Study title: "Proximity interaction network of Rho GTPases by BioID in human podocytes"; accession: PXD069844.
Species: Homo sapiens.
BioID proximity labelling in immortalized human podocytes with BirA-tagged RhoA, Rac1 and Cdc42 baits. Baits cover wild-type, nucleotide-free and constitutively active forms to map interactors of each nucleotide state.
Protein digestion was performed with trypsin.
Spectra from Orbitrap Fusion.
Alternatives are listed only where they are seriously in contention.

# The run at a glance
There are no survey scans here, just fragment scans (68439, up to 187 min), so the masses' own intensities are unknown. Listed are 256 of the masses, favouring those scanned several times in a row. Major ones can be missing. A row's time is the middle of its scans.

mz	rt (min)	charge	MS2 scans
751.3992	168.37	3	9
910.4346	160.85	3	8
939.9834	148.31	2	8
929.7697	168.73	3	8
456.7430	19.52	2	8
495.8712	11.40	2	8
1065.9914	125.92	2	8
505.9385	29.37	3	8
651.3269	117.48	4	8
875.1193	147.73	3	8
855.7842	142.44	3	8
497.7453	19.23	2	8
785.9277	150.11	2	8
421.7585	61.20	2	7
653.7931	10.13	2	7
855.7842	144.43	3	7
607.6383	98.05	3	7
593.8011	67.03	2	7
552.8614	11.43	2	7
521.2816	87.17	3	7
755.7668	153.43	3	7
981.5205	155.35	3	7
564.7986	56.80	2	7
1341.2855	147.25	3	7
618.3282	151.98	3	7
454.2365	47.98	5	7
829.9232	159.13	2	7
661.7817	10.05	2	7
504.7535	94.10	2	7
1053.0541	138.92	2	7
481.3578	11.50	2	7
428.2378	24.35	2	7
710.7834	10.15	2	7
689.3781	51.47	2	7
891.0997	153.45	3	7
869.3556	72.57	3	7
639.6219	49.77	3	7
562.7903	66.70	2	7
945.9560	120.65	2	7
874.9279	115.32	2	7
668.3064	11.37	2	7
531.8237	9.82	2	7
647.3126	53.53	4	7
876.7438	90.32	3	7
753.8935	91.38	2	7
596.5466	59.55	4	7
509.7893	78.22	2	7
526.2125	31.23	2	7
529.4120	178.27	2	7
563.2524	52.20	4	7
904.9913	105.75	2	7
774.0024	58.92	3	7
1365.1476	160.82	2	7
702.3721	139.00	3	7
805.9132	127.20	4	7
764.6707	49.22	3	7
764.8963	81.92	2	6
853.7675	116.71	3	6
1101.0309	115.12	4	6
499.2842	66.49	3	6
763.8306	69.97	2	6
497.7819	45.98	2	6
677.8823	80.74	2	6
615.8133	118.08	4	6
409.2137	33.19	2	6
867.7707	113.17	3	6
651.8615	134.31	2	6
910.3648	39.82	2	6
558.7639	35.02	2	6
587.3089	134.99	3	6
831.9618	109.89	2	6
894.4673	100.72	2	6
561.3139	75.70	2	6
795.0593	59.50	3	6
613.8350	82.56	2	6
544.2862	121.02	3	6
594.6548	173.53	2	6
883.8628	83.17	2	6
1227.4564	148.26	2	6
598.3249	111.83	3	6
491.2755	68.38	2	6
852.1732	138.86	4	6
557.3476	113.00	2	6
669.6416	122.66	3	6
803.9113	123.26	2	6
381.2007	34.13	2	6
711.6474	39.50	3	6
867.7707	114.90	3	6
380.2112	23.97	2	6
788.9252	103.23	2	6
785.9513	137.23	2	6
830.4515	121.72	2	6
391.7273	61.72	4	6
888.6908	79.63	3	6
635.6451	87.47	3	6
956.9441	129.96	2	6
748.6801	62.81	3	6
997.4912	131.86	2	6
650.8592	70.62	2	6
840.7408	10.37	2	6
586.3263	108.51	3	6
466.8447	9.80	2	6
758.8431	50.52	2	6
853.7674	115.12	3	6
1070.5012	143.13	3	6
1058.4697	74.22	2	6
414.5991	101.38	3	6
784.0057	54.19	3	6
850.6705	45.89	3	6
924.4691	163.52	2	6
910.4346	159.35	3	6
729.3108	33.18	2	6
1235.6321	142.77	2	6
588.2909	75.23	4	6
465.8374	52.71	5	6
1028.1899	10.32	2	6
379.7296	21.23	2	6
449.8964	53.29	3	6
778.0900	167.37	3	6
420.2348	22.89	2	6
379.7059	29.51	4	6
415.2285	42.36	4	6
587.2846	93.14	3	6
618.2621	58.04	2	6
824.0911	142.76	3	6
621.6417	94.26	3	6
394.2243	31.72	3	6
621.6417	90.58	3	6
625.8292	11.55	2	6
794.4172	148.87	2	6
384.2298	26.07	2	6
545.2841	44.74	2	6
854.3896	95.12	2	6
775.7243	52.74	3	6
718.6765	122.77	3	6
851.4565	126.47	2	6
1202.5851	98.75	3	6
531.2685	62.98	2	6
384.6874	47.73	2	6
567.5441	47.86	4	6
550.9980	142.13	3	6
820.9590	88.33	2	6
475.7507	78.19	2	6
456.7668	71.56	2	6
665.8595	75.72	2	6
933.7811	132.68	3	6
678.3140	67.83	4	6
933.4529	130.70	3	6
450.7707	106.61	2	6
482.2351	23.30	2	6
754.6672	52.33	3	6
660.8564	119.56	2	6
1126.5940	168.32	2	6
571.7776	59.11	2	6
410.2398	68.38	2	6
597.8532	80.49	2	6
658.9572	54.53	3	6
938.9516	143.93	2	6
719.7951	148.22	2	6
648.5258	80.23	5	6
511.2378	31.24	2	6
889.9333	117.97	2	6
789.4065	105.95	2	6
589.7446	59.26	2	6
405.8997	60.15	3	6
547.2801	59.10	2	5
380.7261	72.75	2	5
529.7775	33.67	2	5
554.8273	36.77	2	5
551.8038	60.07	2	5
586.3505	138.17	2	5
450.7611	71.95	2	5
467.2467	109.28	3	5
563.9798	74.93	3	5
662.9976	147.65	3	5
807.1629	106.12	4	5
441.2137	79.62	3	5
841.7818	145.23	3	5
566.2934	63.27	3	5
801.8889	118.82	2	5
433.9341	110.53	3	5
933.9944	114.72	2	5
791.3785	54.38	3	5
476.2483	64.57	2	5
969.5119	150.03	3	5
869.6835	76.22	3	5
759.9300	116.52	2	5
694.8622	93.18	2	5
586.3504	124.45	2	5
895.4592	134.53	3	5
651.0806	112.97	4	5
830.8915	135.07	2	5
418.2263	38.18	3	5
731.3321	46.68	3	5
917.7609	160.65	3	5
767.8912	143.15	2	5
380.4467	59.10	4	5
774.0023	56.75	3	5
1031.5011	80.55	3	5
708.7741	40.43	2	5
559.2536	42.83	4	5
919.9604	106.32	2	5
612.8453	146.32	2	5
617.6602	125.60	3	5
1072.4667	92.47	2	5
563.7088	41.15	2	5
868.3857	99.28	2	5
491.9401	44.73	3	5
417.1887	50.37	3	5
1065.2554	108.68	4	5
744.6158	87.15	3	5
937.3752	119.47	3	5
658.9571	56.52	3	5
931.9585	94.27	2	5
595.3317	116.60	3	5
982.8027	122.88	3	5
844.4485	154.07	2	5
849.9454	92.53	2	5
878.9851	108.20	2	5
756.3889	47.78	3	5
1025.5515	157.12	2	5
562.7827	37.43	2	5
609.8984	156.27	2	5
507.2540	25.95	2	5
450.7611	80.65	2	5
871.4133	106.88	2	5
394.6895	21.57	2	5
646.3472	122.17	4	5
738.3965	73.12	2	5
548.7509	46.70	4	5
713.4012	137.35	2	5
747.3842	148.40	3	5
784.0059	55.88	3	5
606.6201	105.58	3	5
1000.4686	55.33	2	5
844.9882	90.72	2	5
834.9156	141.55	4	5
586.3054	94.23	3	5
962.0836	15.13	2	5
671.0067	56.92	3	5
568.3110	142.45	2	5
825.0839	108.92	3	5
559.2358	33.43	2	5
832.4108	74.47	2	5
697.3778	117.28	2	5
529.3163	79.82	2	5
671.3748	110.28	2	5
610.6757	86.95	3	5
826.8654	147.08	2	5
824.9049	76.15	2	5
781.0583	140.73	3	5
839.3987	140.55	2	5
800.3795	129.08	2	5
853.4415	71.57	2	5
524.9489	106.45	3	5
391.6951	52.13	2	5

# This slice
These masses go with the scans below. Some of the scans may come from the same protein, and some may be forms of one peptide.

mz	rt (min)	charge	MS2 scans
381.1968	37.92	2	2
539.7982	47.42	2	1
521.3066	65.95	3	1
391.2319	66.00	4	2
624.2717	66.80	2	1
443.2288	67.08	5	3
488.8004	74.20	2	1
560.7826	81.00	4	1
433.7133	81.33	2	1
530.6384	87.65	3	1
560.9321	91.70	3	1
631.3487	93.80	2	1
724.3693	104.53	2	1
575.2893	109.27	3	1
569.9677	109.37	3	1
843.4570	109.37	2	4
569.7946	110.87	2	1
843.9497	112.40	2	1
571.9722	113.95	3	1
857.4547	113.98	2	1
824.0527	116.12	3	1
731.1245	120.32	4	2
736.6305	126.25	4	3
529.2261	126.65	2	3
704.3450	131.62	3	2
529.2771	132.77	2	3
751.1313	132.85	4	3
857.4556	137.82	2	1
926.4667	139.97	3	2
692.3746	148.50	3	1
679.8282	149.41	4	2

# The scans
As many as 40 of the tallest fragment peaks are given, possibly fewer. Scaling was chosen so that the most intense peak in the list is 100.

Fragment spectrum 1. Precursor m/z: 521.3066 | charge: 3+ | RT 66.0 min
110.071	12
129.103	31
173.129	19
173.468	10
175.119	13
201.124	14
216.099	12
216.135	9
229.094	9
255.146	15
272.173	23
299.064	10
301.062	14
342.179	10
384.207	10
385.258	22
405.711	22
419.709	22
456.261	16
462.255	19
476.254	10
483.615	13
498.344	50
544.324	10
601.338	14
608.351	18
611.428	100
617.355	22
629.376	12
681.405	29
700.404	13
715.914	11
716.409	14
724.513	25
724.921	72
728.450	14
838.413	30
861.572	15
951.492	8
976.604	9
Candidates:
#1 ISKEQDHIIIIPR, 99%
Source protein: Gamma-adducin (ADD3, Q9UEY8)
Interpreted peaks: immonium H (110.071) | a2 (173.129) | y1 (175.119) | b2 (201.124) | SK internal (216.135) | y2-NH3 (255.146) | y2 (272.173) | y3 (385.258) | b7²⁺ (419.709) | b8²⁺ (476.254) | y12³⁺ (483.615) | y4 (498.344) | y9-NH3²⁺ (544.324) | y10-H2O²⁺ (608.351) | y5 (611.428) | y10²⁺ (617.355) | y11²⁺ (681.405) | y12-H2O²⁺ (715.914) | y12-NH3²⁺ (716.409) | y6 (724.513) | y12²⁺ (724.921) | b7 (838.413) | y7 (861.572) | b8 (951.492) | y8 (976.604)

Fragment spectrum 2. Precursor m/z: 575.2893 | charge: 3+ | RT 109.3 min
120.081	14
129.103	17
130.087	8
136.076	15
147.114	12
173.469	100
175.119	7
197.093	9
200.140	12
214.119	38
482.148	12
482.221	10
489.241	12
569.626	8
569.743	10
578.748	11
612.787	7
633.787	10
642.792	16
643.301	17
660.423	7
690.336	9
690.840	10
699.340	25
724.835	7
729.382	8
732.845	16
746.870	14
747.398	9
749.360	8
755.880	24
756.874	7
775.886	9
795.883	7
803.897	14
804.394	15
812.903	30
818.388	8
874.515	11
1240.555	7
Candidates:
#1 VNIIGEVVDQGSTNLK + a calcium ion in place of two protons (+37.947 Da) (site open), 40%
Source protein: Gamma-adducin (ADD3, Q9UEY8), if the peptide is right
Interpreted peaks: y1-H2O (129.103) | y1-NH3 (130.087) | y1 (147.114) | b2-NH3 (197.093) | b2 (214.119) | parent-NH3³⁺ (569.626) | y12-H2O²⁺ (633.787) | y12²⁺ (642.792) | y13-H2O²⁺ (690.336) | y13-H2O²⁺ M+1 (690.840) | y13²⁺ (699.340) | y7-H2O (729.382) | y14-H2O²⁺ (746.870) | y7 (747.398) | y14²⁺ (755.880) | y15-H2O²⁺ (803.897) | y15-NH3²⁺ (804.394) | y15²⁺ (812.903)

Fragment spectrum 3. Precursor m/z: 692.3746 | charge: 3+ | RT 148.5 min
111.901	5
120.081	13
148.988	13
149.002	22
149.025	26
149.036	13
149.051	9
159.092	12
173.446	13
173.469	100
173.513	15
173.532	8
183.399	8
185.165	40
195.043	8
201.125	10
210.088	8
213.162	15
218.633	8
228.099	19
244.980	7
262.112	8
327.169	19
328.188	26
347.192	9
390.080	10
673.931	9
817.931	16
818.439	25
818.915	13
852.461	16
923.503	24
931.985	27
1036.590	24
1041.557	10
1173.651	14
Candidates:
#1 LVDLFGWAHLANTYISVR, 90%
Source protein: Gamma-adducin (ADD3, Q9UEY8)
Interpreted peaks: immonium F (120.081) | immonium W (159.092) | a2 (185.165) | b2 (213.162) | b3 (328.188) | y14²⁺ (817.931) | y14²⁺ M+1 (818.439) | y7 (852.461) | y8 (923.503) | y16²⁺ (931.985) | y9 (1036.590) | y10 (1173.651)

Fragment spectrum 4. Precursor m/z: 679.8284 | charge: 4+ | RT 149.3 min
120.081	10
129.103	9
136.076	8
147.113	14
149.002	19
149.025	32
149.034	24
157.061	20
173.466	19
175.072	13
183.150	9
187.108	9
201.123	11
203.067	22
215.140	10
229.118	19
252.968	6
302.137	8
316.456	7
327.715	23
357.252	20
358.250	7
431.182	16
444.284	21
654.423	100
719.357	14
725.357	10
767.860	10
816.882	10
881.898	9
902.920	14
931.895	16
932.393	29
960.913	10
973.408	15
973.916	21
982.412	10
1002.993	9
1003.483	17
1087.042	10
Candidates:
#1 SDVEIPATVTAFSFEDDTVPLSPLK plus a calcium ion in place of two protons (+37.947 Da), site not determined, 40%
Source protein: Gamma-adducin (ADD3, Q9UEY8), if the peptide is right
Interpreted peaks: immonium F (120.081) | y1-H2O (129.103) | y1 (147.113) | a2 (175.072) | TV internal (201.123) | b2 (203.067) | VE internal (229.118) | b3 (302.137) | y6²⁺ (327.715) | y3 (357.252) | b4 (431.182) | y4 (444.284) | y6 (654.423) | y14²⁺ (816.882) | y16²⁺ (902.920) | y18²⁺ (1002.993) | y20²⁺ (1087.042)

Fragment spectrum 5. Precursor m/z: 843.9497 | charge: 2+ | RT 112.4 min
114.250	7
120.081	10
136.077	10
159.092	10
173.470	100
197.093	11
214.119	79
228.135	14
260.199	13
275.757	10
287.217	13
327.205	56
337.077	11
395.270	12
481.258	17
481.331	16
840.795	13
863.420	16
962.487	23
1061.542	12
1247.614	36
Candidates:
#1 VNIIGEVVDQGSTN[Deamidated]LK, 85%
Source protein: Gamma-adducin (ADD3, Q9UEY8)
Interpreted peaks: b2-NH3 (197.093) | b2 (214.119) | NI internal (228.135) | y2 (260.199) | b3 (327.205) | y8 (863.420) | y9 (962.487) | y10 (1061.542) | y12 (1247.614)

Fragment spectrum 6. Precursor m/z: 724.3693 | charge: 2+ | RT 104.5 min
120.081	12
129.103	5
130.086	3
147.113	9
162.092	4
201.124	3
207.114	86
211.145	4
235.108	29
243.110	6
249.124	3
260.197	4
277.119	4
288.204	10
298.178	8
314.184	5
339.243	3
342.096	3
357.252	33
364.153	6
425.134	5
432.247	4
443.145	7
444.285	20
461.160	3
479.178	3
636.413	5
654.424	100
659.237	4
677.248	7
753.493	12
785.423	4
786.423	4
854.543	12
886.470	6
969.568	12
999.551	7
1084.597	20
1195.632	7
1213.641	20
Candidates:
#1 SFEDDTVPLSPLK, 99%
Source protein: Gamma-adducin (ADD3, Q9UEY8)
Interpreted peaks: immonium F (120.081) | y1-H2O (129.103) | y1-NH3 (130.086) | y1 (147.113) | TV internal (201.124) | a2 (207.114) | PL internal (211.145) | b2 (235.108) | FE-CO internal (249.124) | y2 (260.197) | FE internal (277.119) | TVP internal (298.178) | y3-H2O (339.243) | y3 (357.252) | b3 (364.153) | y4 (444.285) | b4 (479.178) | y6-H2O (636.413) | y6 (654.424) | b6-H2O (677.248) | y7 (753.493) | y8 (854.543) | y9 (969.568) | y10 (1084.597) | y11-H2O (1195.632) | y11 (1213.641)

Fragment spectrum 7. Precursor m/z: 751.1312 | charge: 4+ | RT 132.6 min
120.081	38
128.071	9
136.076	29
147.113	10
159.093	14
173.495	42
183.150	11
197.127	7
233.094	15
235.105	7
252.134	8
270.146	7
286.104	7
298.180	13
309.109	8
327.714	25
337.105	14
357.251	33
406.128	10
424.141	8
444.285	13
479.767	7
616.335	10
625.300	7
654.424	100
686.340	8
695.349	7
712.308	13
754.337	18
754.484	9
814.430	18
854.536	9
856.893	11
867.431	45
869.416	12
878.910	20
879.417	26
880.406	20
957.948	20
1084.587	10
Candidates:
#1 HK[Carboxymethyl]SDVEIPATVTAFSFEDDTVPLSPLK, 35%
Source protein: Gamma-adducin (ADD3, Q9UEY8), if the peptide is right
Interpreted peaks: immonium F (120.081) | y1 (147.113) | VP internal (197.127) | PAT-H2O internal (252.134) | PAT internal (270.146) | TVP internal (298.180) | y6²⁺ (327.714) | y3 (357.251) | y4 (444.285) | b5 (625.300) | y6 (654.424) | b13-H2O²⁺ (695.349) | b6 (754.337) | y8 (854.536) | b7 (867.431) | y10 (1084.587)

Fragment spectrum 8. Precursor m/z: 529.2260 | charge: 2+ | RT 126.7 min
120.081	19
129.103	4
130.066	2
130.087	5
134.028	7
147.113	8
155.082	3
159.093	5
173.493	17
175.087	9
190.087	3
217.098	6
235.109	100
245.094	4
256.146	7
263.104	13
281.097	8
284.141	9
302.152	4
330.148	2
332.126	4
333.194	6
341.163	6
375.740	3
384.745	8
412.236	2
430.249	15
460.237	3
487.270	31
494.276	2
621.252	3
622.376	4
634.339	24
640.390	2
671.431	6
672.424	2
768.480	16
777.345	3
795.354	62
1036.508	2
Candidates:
#1 DFC[Carboxymethyl]FGPWK, 99%
Source protein: TIP41-like protein (TIPRL, O75663)
Interpreted peaks: immonium F (120.081) | y1-H2O (129.103) | y1-NH3 (130.087) | y1 (147.113) | GP internal (155.082) | immonium W (159.093) | a2 (235.109) | b2-H2O (245.094) | PW-CO internal (256.146) | b2 (263.104) | PW internal (284.141) | FGP internal (302.152) | y2 (333.194) | GPW internal (341.163) | y3-H2O (412.236) | y3 (430.249) | y4 (487.270) | y5 (634.339) | y6 (795.354)

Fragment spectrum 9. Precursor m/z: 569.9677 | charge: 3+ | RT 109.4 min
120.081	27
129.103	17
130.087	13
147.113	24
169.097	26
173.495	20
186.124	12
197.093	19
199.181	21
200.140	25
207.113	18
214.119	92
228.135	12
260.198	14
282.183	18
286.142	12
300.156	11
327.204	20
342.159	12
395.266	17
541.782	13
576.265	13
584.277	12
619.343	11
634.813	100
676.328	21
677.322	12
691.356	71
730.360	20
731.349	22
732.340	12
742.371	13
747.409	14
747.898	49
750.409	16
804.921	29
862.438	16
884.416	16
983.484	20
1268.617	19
Against scan 5, the neutral mass is about 21.00 Da heavier. Shared peaks include scan 5's b2, b3 and y2. Shifted by that mass: that scan's y8 to 884.416, y9 to 983.484, y12 to 1268.617.
Candidates:
#1 VNIIGEVVDQGSTNLK with a sodium ion in place of a proton (+21.982 Da) (unlocalised), 90%
Source protein: Gamma-adducin (ADD3, Q9UEY8)
Interpreted peaks: y1-H2O (129.103) | y1-NH3 (130.087) | y1 (147.113) | a2 (186.124) | b2-NH3 (197.093) | NI-CO internal (200.140) | b2 (214.119) | NI internal (228.135) | y2 (260.198) | GEV internal (286.142) | IGE internal (300.156) | b3 (327.204) | y10²⁺ (541.782) | y6 (619.343) | y12²⁺ (634.813) | y13²⁺ (691.356) | y7 (747.409) | y14²⁺ (747.898) | y15²⁺ (804.921) | y8 (884.416) | y9 (983.484) | y12 (1268.617)

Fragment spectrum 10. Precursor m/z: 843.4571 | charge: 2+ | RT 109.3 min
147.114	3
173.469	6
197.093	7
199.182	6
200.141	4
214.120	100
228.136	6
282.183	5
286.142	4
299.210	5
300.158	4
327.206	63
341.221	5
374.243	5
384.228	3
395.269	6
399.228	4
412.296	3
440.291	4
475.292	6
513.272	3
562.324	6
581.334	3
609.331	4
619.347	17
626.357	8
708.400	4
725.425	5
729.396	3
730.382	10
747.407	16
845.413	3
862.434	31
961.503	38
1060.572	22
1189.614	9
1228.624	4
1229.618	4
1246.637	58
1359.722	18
Compared with scan 5, the neutral mass is about 0.99 Da lighter. Recurring here: scan 5's b2 and b3. Shifted by that mass: that scan's y8 to 862.434, y9 to 961.503, y10 to 1060.572, y12 to 1246.637.
Candidates:
#1 VNIIGEVVDQGSTNLK, 99%
Source protein: Gamma-adducin (ADD3, Q9UEY8)
Interpreted peaks: y1 (147.114) | b2-NH3 (197.093) | NI-CO internal (200.141) | b2 (214.120) | NI internal (228.136) | GEV internal (286.142) | a3 (299.210) | IGE internal (300.158) | b3 (327.206) | NII internal (341.221) | y3 (374.243) | IGEV internal (399.228) | a4 (412.296) | b4 (440.291) | y4 (475.292) | y5 (562.324) | b6-NH3 (609.331) | y6 (619.347) | b6 (626.357) | b7-NH3 (708.400) | b7 (725.425) | y7-H2O (729.396) | y7-NH3 (730.382) | y7 (747.407) | y8-NH3 (845.413) | y8 (862.434) | y9 (961.503) | y10 (1060.572) | y11 (1189.614) | y12-H2O (1228.624) | y12-NH3 (1229.618) | y12 (1246.637) | y13 (1359.722)

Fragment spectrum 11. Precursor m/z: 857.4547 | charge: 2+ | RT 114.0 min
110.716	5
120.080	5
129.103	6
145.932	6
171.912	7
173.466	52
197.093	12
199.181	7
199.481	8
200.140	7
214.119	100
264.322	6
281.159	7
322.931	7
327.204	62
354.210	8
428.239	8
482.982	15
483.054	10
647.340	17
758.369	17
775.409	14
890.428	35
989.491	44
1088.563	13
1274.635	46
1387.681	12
Compared with scan 10, this peptide measures about 28.00 Da heavier. Recurring here: scan 10's b2 and b3. Moved by the same mass: that scan's y6 to 647.340, y7 to 775.409, y8 to 890.428, y9 to 989.491, y10 to 1088.563.
Candidates:
#1 VNIIGEVVDQGS[Formyl]TNLK, 65%
#2 VNIIGEVVDQGST[Formyl]NLK, 20%
Same sequence; the site is what is uncertain.
Source protein: Gamma-adducin (ADD3, Q9UEY8)
Interpreted peaks (top candidate): y1-H2O (129.103) | b2-NH3 (197.093) | b2 (214.119) | b3 (327.204) | y6 (647.340) | y7-NH3 (758.369) | y7 (775.409) | y8 (890.428) | y9 (989.491) | y10 (1088.563) | y12 (1274.635)

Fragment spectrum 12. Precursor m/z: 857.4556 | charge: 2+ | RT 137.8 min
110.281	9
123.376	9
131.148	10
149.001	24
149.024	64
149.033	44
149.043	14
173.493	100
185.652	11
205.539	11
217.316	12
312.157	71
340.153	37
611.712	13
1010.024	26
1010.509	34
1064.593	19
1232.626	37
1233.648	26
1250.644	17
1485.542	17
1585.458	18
Candidates: not identified

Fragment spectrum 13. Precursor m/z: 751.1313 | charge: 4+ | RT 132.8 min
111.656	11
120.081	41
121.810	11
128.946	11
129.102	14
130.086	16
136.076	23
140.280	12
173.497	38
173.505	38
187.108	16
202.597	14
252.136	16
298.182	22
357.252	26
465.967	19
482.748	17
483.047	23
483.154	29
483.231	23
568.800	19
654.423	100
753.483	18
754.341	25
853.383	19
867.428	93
Candidates:
#1 HK[Carboxymethyl]SDVEIPATVTAFSFEDDTVPLSPLK, 35%
Source protein: Gamma-adducin (ADD3, Q9UEY8), if the peptide is right
Interpreted peaks: immonium F (120.081) | y1-H2O (129.102) | y1-NH3 (130.086) | y3 (357.252) | b8²⁺ (482.748) | y6 (654.423) | b6 (754.341) | b7 (867.428)

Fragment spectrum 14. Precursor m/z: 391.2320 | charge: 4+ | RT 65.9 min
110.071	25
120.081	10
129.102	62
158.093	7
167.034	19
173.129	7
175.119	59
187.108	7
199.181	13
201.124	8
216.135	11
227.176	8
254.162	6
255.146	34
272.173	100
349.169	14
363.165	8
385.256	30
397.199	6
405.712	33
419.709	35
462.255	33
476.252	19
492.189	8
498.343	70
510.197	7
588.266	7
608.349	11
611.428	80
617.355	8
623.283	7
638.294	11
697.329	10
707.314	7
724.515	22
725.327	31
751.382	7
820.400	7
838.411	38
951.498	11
Same neutral mass as scan 1, in a different charge state and at about the same time. Shared peaks include scan 1's b8²⁺, y1, y2, y3, y4, y5, y6 and y10²⁺.
Candidates:
#1 ISKEQDHIIIIPR, 99%
Source protein: Gamma-adducin (ADD3, Q9UEY8)
Interpreted peaks: immonium H (110.071) | y1-NH3 (158.093) | a2 (173.129) | y1 (175.119) | II-CO internal (199.181) | b2 (201.124) | SK internal (216.135) | II internal (227.176) | y2-H2O (254.162) | y2-NH3 (255.146) | y2 (272.173) | y3 (385.256) | b7²⁺ (419.709) | b8²⁺ (476.252) | y4 (498.343) | EQDH internal (510.197) | y10-H2O²⁺ (608.349) | y5 (611.428) | y10²⁺ (617.355) | y6 (724.515) | b7-H2O (820.400) | b7 (838.411) | b8 (951.498)

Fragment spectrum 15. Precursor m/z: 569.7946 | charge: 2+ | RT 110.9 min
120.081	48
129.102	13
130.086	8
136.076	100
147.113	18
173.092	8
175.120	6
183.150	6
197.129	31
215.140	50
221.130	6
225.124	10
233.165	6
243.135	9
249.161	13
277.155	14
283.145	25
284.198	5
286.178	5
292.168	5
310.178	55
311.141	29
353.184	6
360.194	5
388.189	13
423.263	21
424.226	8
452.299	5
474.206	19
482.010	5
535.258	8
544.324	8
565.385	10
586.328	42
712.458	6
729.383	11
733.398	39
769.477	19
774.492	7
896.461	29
Candidates:
#1 ELYFYIYK, 99%
Source protein: WD repeat-containing protein 20 (WDR20, Q8TBZ3)
Interpreted peaks: immonium F (120.081) | y1-H2O (129.102) | y1-NH3 (130.086) | immonium Y (136.076) | y1 (147.113) | a2 (215.140) | b2-H2O (225.124) | b2 (243.135) | LY-CO internal (249.161) | LY internal (277.155) | YF-CO internal (283.145) | y2-H2O (292.168) | y2 (310.178) | YF internal (311.141) | b3-H2O (388.189) | y3 (423.263) | LYF internal (424.226) | YFY internal (474.206) | b4-H2O (535.258) | y4 (586.328) | y5 (733.398) | y6 (896.461)

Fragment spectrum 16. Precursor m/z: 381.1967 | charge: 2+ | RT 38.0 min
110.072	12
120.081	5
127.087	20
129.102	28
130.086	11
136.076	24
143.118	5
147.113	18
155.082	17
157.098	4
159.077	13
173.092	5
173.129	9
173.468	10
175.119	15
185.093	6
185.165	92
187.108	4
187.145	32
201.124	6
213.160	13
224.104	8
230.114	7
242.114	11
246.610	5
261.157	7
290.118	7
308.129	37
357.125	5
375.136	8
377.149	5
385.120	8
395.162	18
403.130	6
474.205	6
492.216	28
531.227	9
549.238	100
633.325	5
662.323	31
Candidates:
#1 VLGPSC[Carboxymethyl]K, 99%
Source protein: Gamma-adducin (ADD3, Q9UEY8)
Interpreted peaks: GP-CO internal (127.087) | y1-H2O (129.102) | y1-NH3 (130.086) | y1 (147.113) | GP internal (155.082) | PS-CO internal (157.098) | PS internal (185.093) | a2 (185.165) | b2 (213.160) | GPS-H2O internal (224.104) | GPS internal (242.114) | y4²⁺ (246.610) | y2-H2O (290.118) | y2 (308.129) | y3-H2O (377.149) | y3 (395.162) | GPSC[Carboxymethyl] internal (403.130) | y4-H2O (474.205) | y4 (492.216) | y5-H2O (531.227) | y5 (549.238) | y6 (662.323)

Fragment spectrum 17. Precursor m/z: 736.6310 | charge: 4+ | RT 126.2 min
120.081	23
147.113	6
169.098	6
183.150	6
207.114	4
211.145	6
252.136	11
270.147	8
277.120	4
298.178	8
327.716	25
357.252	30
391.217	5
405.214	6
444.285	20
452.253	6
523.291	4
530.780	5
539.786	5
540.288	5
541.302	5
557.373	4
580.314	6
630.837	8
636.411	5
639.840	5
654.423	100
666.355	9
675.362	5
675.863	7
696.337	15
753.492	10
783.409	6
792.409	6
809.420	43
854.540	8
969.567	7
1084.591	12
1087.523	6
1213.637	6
Compared with scan 6, this peptide measures about 1495.77 Da heavier. Shared peaks include scan 6's y3, y4, y6, y7, y8, y9, y10 and y11.
Candidates:
#1 HKSDVEIPATVTAFSFEDDTVPLSPLK, 99%
Source protein: Gamma-adducin (ADD3, Q9UEY8)
Interpreted peaks: immonium F (120.081) | y1 (147.113) | PA internal (169.098) | IP-CO internal (183.150) | IP internal (211.145) | PAT-H2O internal (252.136) | PAT internal (270.147) | FE internal (277.120) | TVP internal (298.178) | y6²⁺ (327.716) | y3 (357.252) | b7²⁺ (405.214) | y4 (444.285) | b10-H2O²⁺ (530.780) | b10²⁺ (539.786) | b10²⁺ M+1 (540.288) | PATVTA internal (541.302) | y5 (557.373) | b11-H2O²⁺ (580.314) | b12-H2O²⁺ (630.837) | y6-H2O (636.411) | b12²⁺ (639.840) | y6 (654.423) | b13-H2O²⁺ (666.355) | b13²⁺ (675.362) | b13²⁺ M+1 (675.863) | b6 (696.337) | y7 (753.492) | b15-H2O²⁺ (783.409) | b15²⁺ (792.409) | b7 (809.420) | y8 (854.540) | y9 (969.567) | y10 (1084.591) | y11 (1213.637)

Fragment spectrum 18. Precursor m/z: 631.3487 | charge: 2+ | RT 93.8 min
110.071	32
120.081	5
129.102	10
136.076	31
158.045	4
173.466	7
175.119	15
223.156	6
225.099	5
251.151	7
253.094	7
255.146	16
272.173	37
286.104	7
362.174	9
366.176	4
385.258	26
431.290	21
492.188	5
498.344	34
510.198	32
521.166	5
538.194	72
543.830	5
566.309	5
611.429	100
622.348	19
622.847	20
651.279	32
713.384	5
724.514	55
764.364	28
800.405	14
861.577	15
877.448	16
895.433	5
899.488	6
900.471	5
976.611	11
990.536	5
Against scan 1, the neutral mass is about 300.22 Da lighter. The peaks in common include that scan's y1, y2, y3, y4, y5, y6, y7 and y8. Moved by the same mass: scan 1's b7 to 538.194 (b4 here), b8 to 651.279 (b5 here).
Candidates:
#1 [Formyl]-EQDHIIIIPR, 90%
Source protein: Gamma-adducin (ADD3, Q9UEY8)
Interpreted peaks: immonium H (110.071) | b1 (158.045) | y1 (175.119) | HI-CO internal (223.156) | DH-CO internal (225.099) | HI internal (251.151) | DH internal (253.094) | y2-NH3 (255.146) | y2 (272.173) | b2 (286.104) | y3 (385.258) | y7²⁺ (431.290) | y4 (498.344) | a4 (510.198) | b4-NH3 (521.166) | b4 (538.194) | y9-H2O²⁺ (543.830) | y5 (611.429) | parent-H2O²⁺ (622.348) | parent-NH3²⁺ (622.847) | b5 (651.279) | y6 (724.514) | b6 (764.364) | y7 (861.577) | b7 (877.448) | y8 (976.611) | b8 (990.536)

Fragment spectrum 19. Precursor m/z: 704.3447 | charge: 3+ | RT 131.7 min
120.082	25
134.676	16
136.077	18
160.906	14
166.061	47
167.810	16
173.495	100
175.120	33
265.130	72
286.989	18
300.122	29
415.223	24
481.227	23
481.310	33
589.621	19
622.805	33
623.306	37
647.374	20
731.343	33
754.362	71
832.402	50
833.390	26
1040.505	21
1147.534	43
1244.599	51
Candidates: unassigned

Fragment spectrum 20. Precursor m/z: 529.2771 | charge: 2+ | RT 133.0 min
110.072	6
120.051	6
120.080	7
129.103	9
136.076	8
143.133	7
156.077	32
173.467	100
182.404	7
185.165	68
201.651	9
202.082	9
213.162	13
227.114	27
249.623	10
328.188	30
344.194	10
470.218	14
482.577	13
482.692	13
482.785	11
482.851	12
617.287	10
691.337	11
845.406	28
Candidates:
#1 LVDLFGWAH, 99%
Source protein: Gamma-adducin (ADD3, Q9UEY8)
Interpreted peaks: immonium H (110.072) | immonium F (120.080) | y1 (156.077) | a2 (185.165) | b2 (213.162) | y2 (227.114) | b3 (328.188) | y4 (470.218) | y5 (617.287) | y7 (845.406)

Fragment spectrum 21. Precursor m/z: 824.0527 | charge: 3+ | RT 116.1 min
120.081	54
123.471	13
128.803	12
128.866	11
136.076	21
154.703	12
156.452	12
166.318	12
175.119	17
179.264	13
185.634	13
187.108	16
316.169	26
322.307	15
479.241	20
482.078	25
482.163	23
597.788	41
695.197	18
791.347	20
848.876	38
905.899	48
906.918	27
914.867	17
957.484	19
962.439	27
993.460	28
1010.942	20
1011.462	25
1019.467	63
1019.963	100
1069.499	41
Candidates:
#1 VSFVNLNDQSGN[Deamidated]GDRLC[Carboxymethyl]FNVGR, 90%
Source protein: WD repeat-containing protein 20 (WDR20, Q8TBZ3)
Interpreted peaks: immonium F (120.081) | y1 (175.119) | b2 (187.108) | b3-H2O (316.169) | y10²⁺ (597.788) | y14²⁺ (791.347) | y15²⁺ (848.876) | y16²⁺ (905.899) | y17²⁺ (962.439) | y18-NH3²⁺ (1010.942) | y18²⁺ (1019.467) | y18²⁺ M+1 (1019.963)

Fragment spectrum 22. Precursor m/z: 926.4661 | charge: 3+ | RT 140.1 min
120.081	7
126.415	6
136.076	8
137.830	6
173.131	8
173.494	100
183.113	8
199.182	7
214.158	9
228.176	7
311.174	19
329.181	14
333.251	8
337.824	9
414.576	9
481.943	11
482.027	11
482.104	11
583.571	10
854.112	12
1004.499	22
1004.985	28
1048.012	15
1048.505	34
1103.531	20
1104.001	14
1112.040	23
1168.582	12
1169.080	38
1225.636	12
Candidates:
#1 VTQILQSPAFREDLEC[Carboxymethyl]LIQEQMK, 60%
Source protein: Gamma-adducin (ADD3, Q9UEY8), if the peptide is right
Interpreted peaks: immonium F (120.081) | a2 (173.131) | b2-H2O (183.113) | b3-H2O (311.174) | b3 (329.181) | y16²⁺ (1004.499) | y17²⁺ (1048.012) | y17²⁺ M+1 (1048.505) | y18-NH3²⁺ (1103.531) | y18²⁺ (1112.040) | y19²⁺ (1168.582)

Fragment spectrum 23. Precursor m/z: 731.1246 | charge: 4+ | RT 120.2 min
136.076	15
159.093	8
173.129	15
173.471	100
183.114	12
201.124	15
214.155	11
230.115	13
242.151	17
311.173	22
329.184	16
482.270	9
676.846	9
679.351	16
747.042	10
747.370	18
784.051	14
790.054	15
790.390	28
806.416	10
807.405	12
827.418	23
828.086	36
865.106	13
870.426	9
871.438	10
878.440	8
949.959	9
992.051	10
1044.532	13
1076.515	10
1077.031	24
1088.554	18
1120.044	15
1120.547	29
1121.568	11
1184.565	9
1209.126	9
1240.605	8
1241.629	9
Candidates:
#1 VTQILQSPAFREDLEC[Carboxymethyl]LIQEQM[Oxidation]KK, 90%
Source protein: Gamma-adducin (ADD3, Q9UEY8)
Interpreted peaks: a2 (173.129) | b2-H2O (183.114) | b2 (201.124) | b3-H2O (311.173) | b3 (329.184) | y5 (679.351) | y18³⁺ (747.042) | y18³⁺ M+1 (747.370) | y6-NH3 (790.390) | y6 (807.405) | y20³⁺ (827.418) | y21³⁺ (865.106) | y17-CH4SO²⁺ (1044.532) | y17²⁺ (1076.515) | y18²⁺ (1120.044) | y18²⁺ M+1 (1120.547) | y20²⁺ (1240.605) | b21-H2O²⁺ (1241.629)

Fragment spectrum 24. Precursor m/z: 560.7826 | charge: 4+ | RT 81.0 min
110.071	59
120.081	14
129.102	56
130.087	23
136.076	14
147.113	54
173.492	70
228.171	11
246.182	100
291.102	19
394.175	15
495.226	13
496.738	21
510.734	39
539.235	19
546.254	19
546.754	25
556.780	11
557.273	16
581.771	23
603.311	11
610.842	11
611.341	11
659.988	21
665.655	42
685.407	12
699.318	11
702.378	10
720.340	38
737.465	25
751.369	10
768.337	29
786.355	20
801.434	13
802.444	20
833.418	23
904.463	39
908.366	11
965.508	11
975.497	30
Candidates:
#1 [Formyl]-IDHTGFSPHAAIYSTRPDVK, 80%
Source protein: Gamma-adducin (ADD3, Q9UEY8), if the peptide is right
Interpreted peaks: immonium H (110.071) | immonium F (120.081) | y1-H2O (129.102) | y1-NH3 (130.087) | immonium Y (136.076) | y1 (147.113) | y2-H2O (228.171) | y2 (246.182) | b3 (394.175) | b4 (495.226) | b9²⁺ (510.734) | b10²⁺ (546.254) | b10²⁺ M+1 (546.754) | b11²⁺ (581.771) | y11²⁺ (610.842) | y11²⁺ M+1 (611.341) | b18³⁺ (665.655) | b6 (699.318) | b7-H2O (768.337) | b7 (786.355) | y7 (802.444) | y8 (965.508)

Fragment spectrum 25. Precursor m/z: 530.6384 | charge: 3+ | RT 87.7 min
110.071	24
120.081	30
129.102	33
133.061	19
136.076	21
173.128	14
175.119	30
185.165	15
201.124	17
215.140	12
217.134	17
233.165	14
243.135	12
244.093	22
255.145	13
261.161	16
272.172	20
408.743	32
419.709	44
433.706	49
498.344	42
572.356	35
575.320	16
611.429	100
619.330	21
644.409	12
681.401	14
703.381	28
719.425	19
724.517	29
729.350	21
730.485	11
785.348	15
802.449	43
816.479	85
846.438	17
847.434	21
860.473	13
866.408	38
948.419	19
Relative to scan 14, this peptide measures about 27.99 Da heavier. Recurring here: that scan's y1, y2, y4, y5 and y6. Shifted by that mass, divided by the ion's charge: that scan's b7 to 866.408, b7²⁺ to 433.706.
Candidates:
#1 [Formyl]-ISKEQDHIIIIPR, 85%
Source protein: Gamma-adducin (ADD3, Q9UEY8)
Interpreted peaks: immonium H (110.071) | y1 (175.119) | a2 (201.124) | y2-NH3 (255.145) | y2 (272.172) | b7²⁺ (433.706) | y4 (498.344) | y5 (611.429) | y11²⁺ (681.401) | y6 (724.517) | b6 (729.350) | b7 (866.408)

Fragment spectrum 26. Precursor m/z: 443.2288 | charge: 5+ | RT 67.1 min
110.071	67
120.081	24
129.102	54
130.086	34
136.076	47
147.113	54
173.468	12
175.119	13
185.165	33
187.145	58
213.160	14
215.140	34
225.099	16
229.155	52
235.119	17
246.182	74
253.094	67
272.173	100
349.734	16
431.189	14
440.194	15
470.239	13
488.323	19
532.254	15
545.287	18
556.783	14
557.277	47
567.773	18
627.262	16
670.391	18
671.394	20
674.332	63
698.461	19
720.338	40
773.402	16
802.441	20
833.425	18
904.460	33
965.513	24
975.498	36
Candidates:
#1 IDHTGFSPHAAIYSTRPDVK, 90%
Source protein: Gamma-adducin (ADD3, Q9UEY8)
Interpreted peaks: immonium H (110.071) | immonium F (120.081) | y1-H2O (129.102) | y1-NH3 (130.086) | immonium Y (136.076) | y1 (147.113) | y2-NH3 (229.155) | y2 (246.182) | TRPD internal (470.239) | b10²⁺ (532.254) | b11²⁺ (567.773) | y7 (802.441) | y8 (965.513)

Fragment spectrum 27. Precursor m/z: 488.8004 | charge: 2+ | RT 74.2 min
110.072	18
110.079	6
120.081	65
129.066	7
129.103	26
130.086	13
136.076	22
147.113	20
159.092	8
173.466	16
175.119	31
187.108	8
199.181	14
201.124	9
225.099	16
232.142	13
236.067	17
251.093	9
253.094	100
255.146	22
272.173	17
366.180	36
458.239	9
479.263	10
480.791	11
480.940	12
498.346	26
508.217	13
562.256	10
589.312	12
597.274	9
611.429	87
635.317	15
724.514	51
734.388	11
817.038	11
Against scan 1, this peptide measures about 585.31 Da lighter. The peaks in common include scan 1's y1, y2, y4, y5 and y6. Moved by the same mass: scan 1's b7 to 253.094 (b2 here), b8 to 366.180 (b3 here).
Candidates:
#1 DHIIIIPR, 99%
Source protein: Gamma-adducin (ADD3, Q9UEY8)
Interpreted peaks: immonium H (110.072) | y1 (175.119) | a2 (225.099) | b2 (253.094) | y2-NH3 (255.146) | y2 (272.173) | b3 (366.180) | b4 (479.263) | y4 (498.346) | y5 (611.429) | y6 (724.514)

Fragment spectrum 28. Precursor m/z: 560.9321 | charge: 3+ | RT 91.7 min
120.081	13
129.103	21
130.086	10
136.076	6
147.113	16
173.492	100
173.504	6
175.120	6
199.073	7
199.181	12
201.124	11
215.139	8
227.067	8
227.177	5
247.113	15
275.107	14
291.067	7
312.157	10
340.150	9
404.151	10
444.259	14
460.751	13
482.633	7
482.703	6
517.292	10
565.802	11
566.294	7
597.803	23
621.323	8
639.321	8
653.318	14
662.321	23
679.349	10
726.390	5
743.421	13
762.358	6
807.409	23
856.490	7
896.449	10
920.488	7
Candidates:
#1 EDLEC[Carboxymethyl]LIQEQM[Oxidation]KK, 99%
Source protein: Gamma-adducin (ADD3, Q9UEY8)
Interpreted peaks: y1-H2O (129.103) | y1-NH3 (130.086) | y1 (147.113) | b2-H2O (227.067) | b3-H2O (340.150) | LEC[Carboxymethyl] internal (404.151) | y7²⁺ (460.751) | y8²⁺ (517.292) | y9-CH4SO²⁺ (565.802) | y9²⁺ (597.803) | y10-H2O²⁺ (653.318) | y10²⁺ (662.321) | y5 (679.349) | y6 (807.409) | y7-CH4SO (856.490) | y7 (920.488)

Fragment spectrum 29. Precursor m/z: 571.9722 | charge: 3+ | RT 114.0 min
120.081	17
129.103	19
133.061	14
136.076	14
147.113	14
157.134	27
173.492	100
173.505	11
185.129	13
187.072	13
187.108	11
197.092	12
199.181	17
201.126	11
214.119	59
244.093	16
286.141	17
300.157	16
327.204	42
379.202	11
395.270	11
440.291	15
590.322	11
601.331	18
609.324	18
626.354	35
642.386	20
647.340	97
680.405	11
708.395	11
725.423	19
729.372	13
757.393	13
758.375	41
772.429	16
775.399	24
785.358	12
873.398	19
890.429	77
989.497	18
Compared with scan 10, this peptide measures about 28.00 Da heavier. The peaks in common include that scan's b2, b3, b4, b6, b7 and y1. Shifted by that mass: scan 10's y5 to 590.322, y6 to 647.340, y7 to 775.399, y8 to 890.429, y9 to 989.497.
Candidates:
#1 VNIIGEVVDQGS[Formyl]TNLK, 65%
#2 VNIIGEVVDQGST[Formyl]NLK, 25%
Same sequence; the site is what is uncertain.
Source protein: Gamma-adducin (ADD3, Q9UEY8)
Interpreted peaks (top candidate): y1-H2O (129.103) | y1 (147.113) | GE internal (187.072) | b2-NH3 (197.092) | b2 (214.119) | DQ internal (244.093) | GEV internal (286.141) | IGE internal (300.157) | b3 (327.204) | y7-H2O²⁺ (379.202) | b4 (440.291) | y5 (590.322) | b6-NH3 (609.324) | b6 (626.354) | y6 (647.340) | b7-NH3 (708.395) | b7 (725.423) | y7-H2O (757.393) | y7-NH3 (758.375) | y7 (775.399) | y8-NH3 (873.398) | y8 (890.429) | y9 (989.497)

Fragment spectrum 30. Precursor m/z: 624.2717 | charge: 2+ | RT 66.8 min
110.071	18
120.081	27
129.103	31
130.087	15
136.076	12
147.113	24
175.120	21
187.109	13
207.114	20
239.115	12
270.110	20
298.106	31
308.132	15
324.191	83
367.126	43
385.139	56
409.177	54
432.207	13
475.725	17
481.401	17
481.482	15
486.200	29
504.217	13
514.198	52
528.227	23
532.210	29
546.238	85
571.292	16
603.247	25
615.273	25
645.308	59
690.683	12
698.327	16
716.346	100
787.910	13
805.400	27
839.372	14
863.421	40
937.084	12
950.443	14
Candidates:
#1 [Gln->pyro-Glu]-QGESFAVHTC[Carboxymethyl]K, 99%
Source protein: WD repeat-containing protein 20 (WDR20, Q8TBZ3)
Interpreted peaks: immonium H (110.071) | immonium F (120.081) | y1-H2O (129.103) | y1-NH3 (130.087) | y1 (147.113) | HT internal (239.115) | a3 (270.110) | b3 (298.106) | y2 (308.132) | b4-H2O (367.126) | b4 (385.139) | y3 (409.177) | y7²⁺ (432.207) | y8²⁺ (475.725) | a5 (504.217) | b5-H2O (514.198) | y4-H2O (528.227) | b5 (532.210) | y4 (546.238) | b6 (603.247) | parent-H2O²⁺ (615.273) | y5 (645.308) | y6-H2O (698.327) | y6 (716.346) | b8 (839.372) | y7 (863.421) | y8 (950.443)

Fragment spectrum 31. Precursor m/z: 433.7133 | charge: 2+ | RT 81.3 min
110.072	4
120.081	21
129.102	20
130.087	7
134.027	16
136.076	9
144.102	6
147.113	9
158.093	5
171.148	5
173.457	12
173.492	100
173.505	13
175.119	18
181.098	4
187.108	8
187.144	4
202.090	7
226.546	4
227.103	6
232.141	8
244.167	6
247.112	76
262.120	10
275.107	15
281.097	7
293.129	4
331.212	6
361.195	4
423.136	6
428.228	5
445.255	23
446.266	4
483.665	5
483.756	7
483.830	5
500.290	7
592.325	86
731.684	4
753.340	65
Candidates:
#1 LC[Carboxymethyl]FNVGR, 99%
Source protein: WD repeat-containing protein 20 (WDR20, Q8TBZ3)
Interpreted peaks: immonium F (120.081) | y1-NH3 (158.093) | y1 (175.119) | y2 (232.141) | a2 (247.112) | FN internal (262.120) | b2 (275.107) | y3 (331.212) | C[Carboxymethyl]FN internal (423.136) | y4-NH3 (428.228) | y4 (445.255) | y5 (592.325) | y6 (753.340)

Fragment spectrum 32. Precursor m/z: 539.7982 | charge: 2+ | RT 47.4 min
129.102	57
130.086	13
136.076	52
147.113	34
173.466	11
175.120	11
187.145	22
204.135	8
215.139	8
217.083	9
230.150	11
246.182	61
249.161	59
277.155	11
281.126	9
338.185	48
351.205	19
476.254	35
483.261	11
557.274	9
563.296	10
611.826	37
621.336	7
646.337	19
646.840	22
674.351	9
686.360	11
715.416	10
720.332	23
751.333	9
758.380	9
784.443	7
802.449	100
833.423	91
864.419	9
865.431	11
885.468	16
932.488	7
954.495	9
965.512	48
Relative to scan 26, the neutral mass is about 1133.53 Da lighter. The peaks in common include scan 26's y1, y2, y7 and y8.
Candidates:
#1 IYSTRPDVK, 99%
Source protein: Gamma-adducin (ADD3, Q9UEY8)
Interpreted peaks: y1-H2O (129.102) | y1-NH3 (130.086) | immonium Y (136.076) | y1 (147.113) | y2 (246.182) | a2 (249.161) | b2 (277.155) | y8²⁺ (483.261) | b5 (621.336) | y6 (715.416) | y7-H2O (784.443) | y7 (802.449) | b7 (833.423) | b8 (932.488) | y8 (965.512)

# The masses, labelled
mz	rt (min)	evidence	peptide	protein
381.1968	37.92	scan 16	VLGPSC[Carboxymethyl]K	ADD3
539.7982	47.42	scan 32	IYSTRPDVK	ADD3
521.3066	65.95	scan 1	ISKEQDHIIIIPR	ADD3
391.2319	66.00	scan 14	ISKEQDHIIIIPR	ADD3
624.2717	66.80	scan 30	[Gln->pyro-Glu]-QGESFAVHTC[Carboxymethyl]K	WDR20
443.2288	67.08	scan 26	IDHTGFSPHAAIYSTRPDVK	ADD3
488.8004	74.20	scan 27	DHIIIIPR	ADD3
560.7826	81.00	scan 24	[Formyl]-IDHTGFSPHAAIYSTRPDVK (uncertain)	ADD3, if the peptide is right
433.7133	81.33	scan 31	LC[Carboxymethyl]FNVGR	WDR20
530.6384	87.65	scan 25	[Formyl]-ISKEQDHIIIIPR	ADD3
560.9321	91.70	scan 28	EDLEC[Carboxymethyl]LIQEQM[Oxidation]KK	ADD3
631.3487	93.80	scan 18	[Formyl]-EQDHIIIIPR	ADD3
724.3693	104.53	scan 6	SFEDDTVPLSPLK	ADD3
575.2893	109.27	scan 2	VNIIGEVVDQGSTNLK and a calcium ion in place of two protons (+37.947 Da), position not fixed by the fragments (only a guess)	ADD3, if the peptide is right
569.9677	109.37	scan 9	VNIIGEVVDQGSTNLK and a sodium ion in place of a proton (+21.982 Da), position not fixed by the fragments	ADD3
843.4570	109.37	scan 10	VNIIGEVVDQGSTNLK	ADD3
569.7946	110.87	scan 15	ELYFYIYK	WDR20
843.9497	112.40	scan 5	VNIIGEVVDQGSTN[Deamidated]LK	ADD3
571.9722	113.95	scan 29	VNIIGEVVDQGS[Formyl]TNLK (site uncertain)	ADD3
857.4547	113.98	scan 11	VNIIGEVVDQGS[Formyl]TNLK (site uncertain)	ADD3
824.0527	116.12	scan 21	VSFVNLNDQSGN[Deamidated]GDRLC[Carboxymethyl]FNVGR	WDR20
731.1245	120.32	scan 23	VTQILQSPAFREDLEC[Carboxymethyl]LIQEQM[Oxidation]KK	ADD3
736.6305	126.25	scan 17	HKSDVEIPATVTAFSFEDDTVPLSPLK	ADD3
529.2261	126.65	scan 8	DFC[Carboxymethyl]FGPWK	TIPRL
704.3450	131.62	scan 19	not assigned	-
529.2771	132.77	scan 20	LVDLFGWAH	ADD3
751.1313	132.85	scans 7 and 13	HK[Carboxymethyl]SDVEIPATVTAFSFEDDTVPLSPLK (only a guess)	ADD3, if the peptide is right
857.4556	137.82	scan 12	not assigned	-
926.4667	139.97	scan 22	VTQILQSPAFREDLEC[Carboxymethyl]LIQEQMK (uncertain)	ADD3, if the peptide is right
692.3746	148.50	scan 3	LVDLFGWAHLANTYISVR	ADD3
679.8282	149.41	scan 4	SDVEIPATVTAFSFEDDTVPLSPLK, carrying a calcium ion in place of two protons (+37.947 Da) at an undetermined site (only a guess)	ADD3, if the peptide is right

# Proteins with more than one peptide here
- Scans 1, 3, 5, 6, 9, 10, 11, 14, 16, 17, 18, 20, 23, 25, 26, 27, 28, 29 and 32: 13 peptides of Gamma-adducin (ADD3, Q9UEY8). These scans cover residues 58-81, 147-177, 192-227, 281-287 and 400-426 of its 706 residues. Scans 2, 4, 7, 13, 22 and 24 may belong here too.
- Scans 15, 21, 30 and 31: 4 peptides of WD repeat-containing protein 20 (WDR20, Q8TBZ3). These scans cover residues 50-79 and 195-205 of its 569 residues.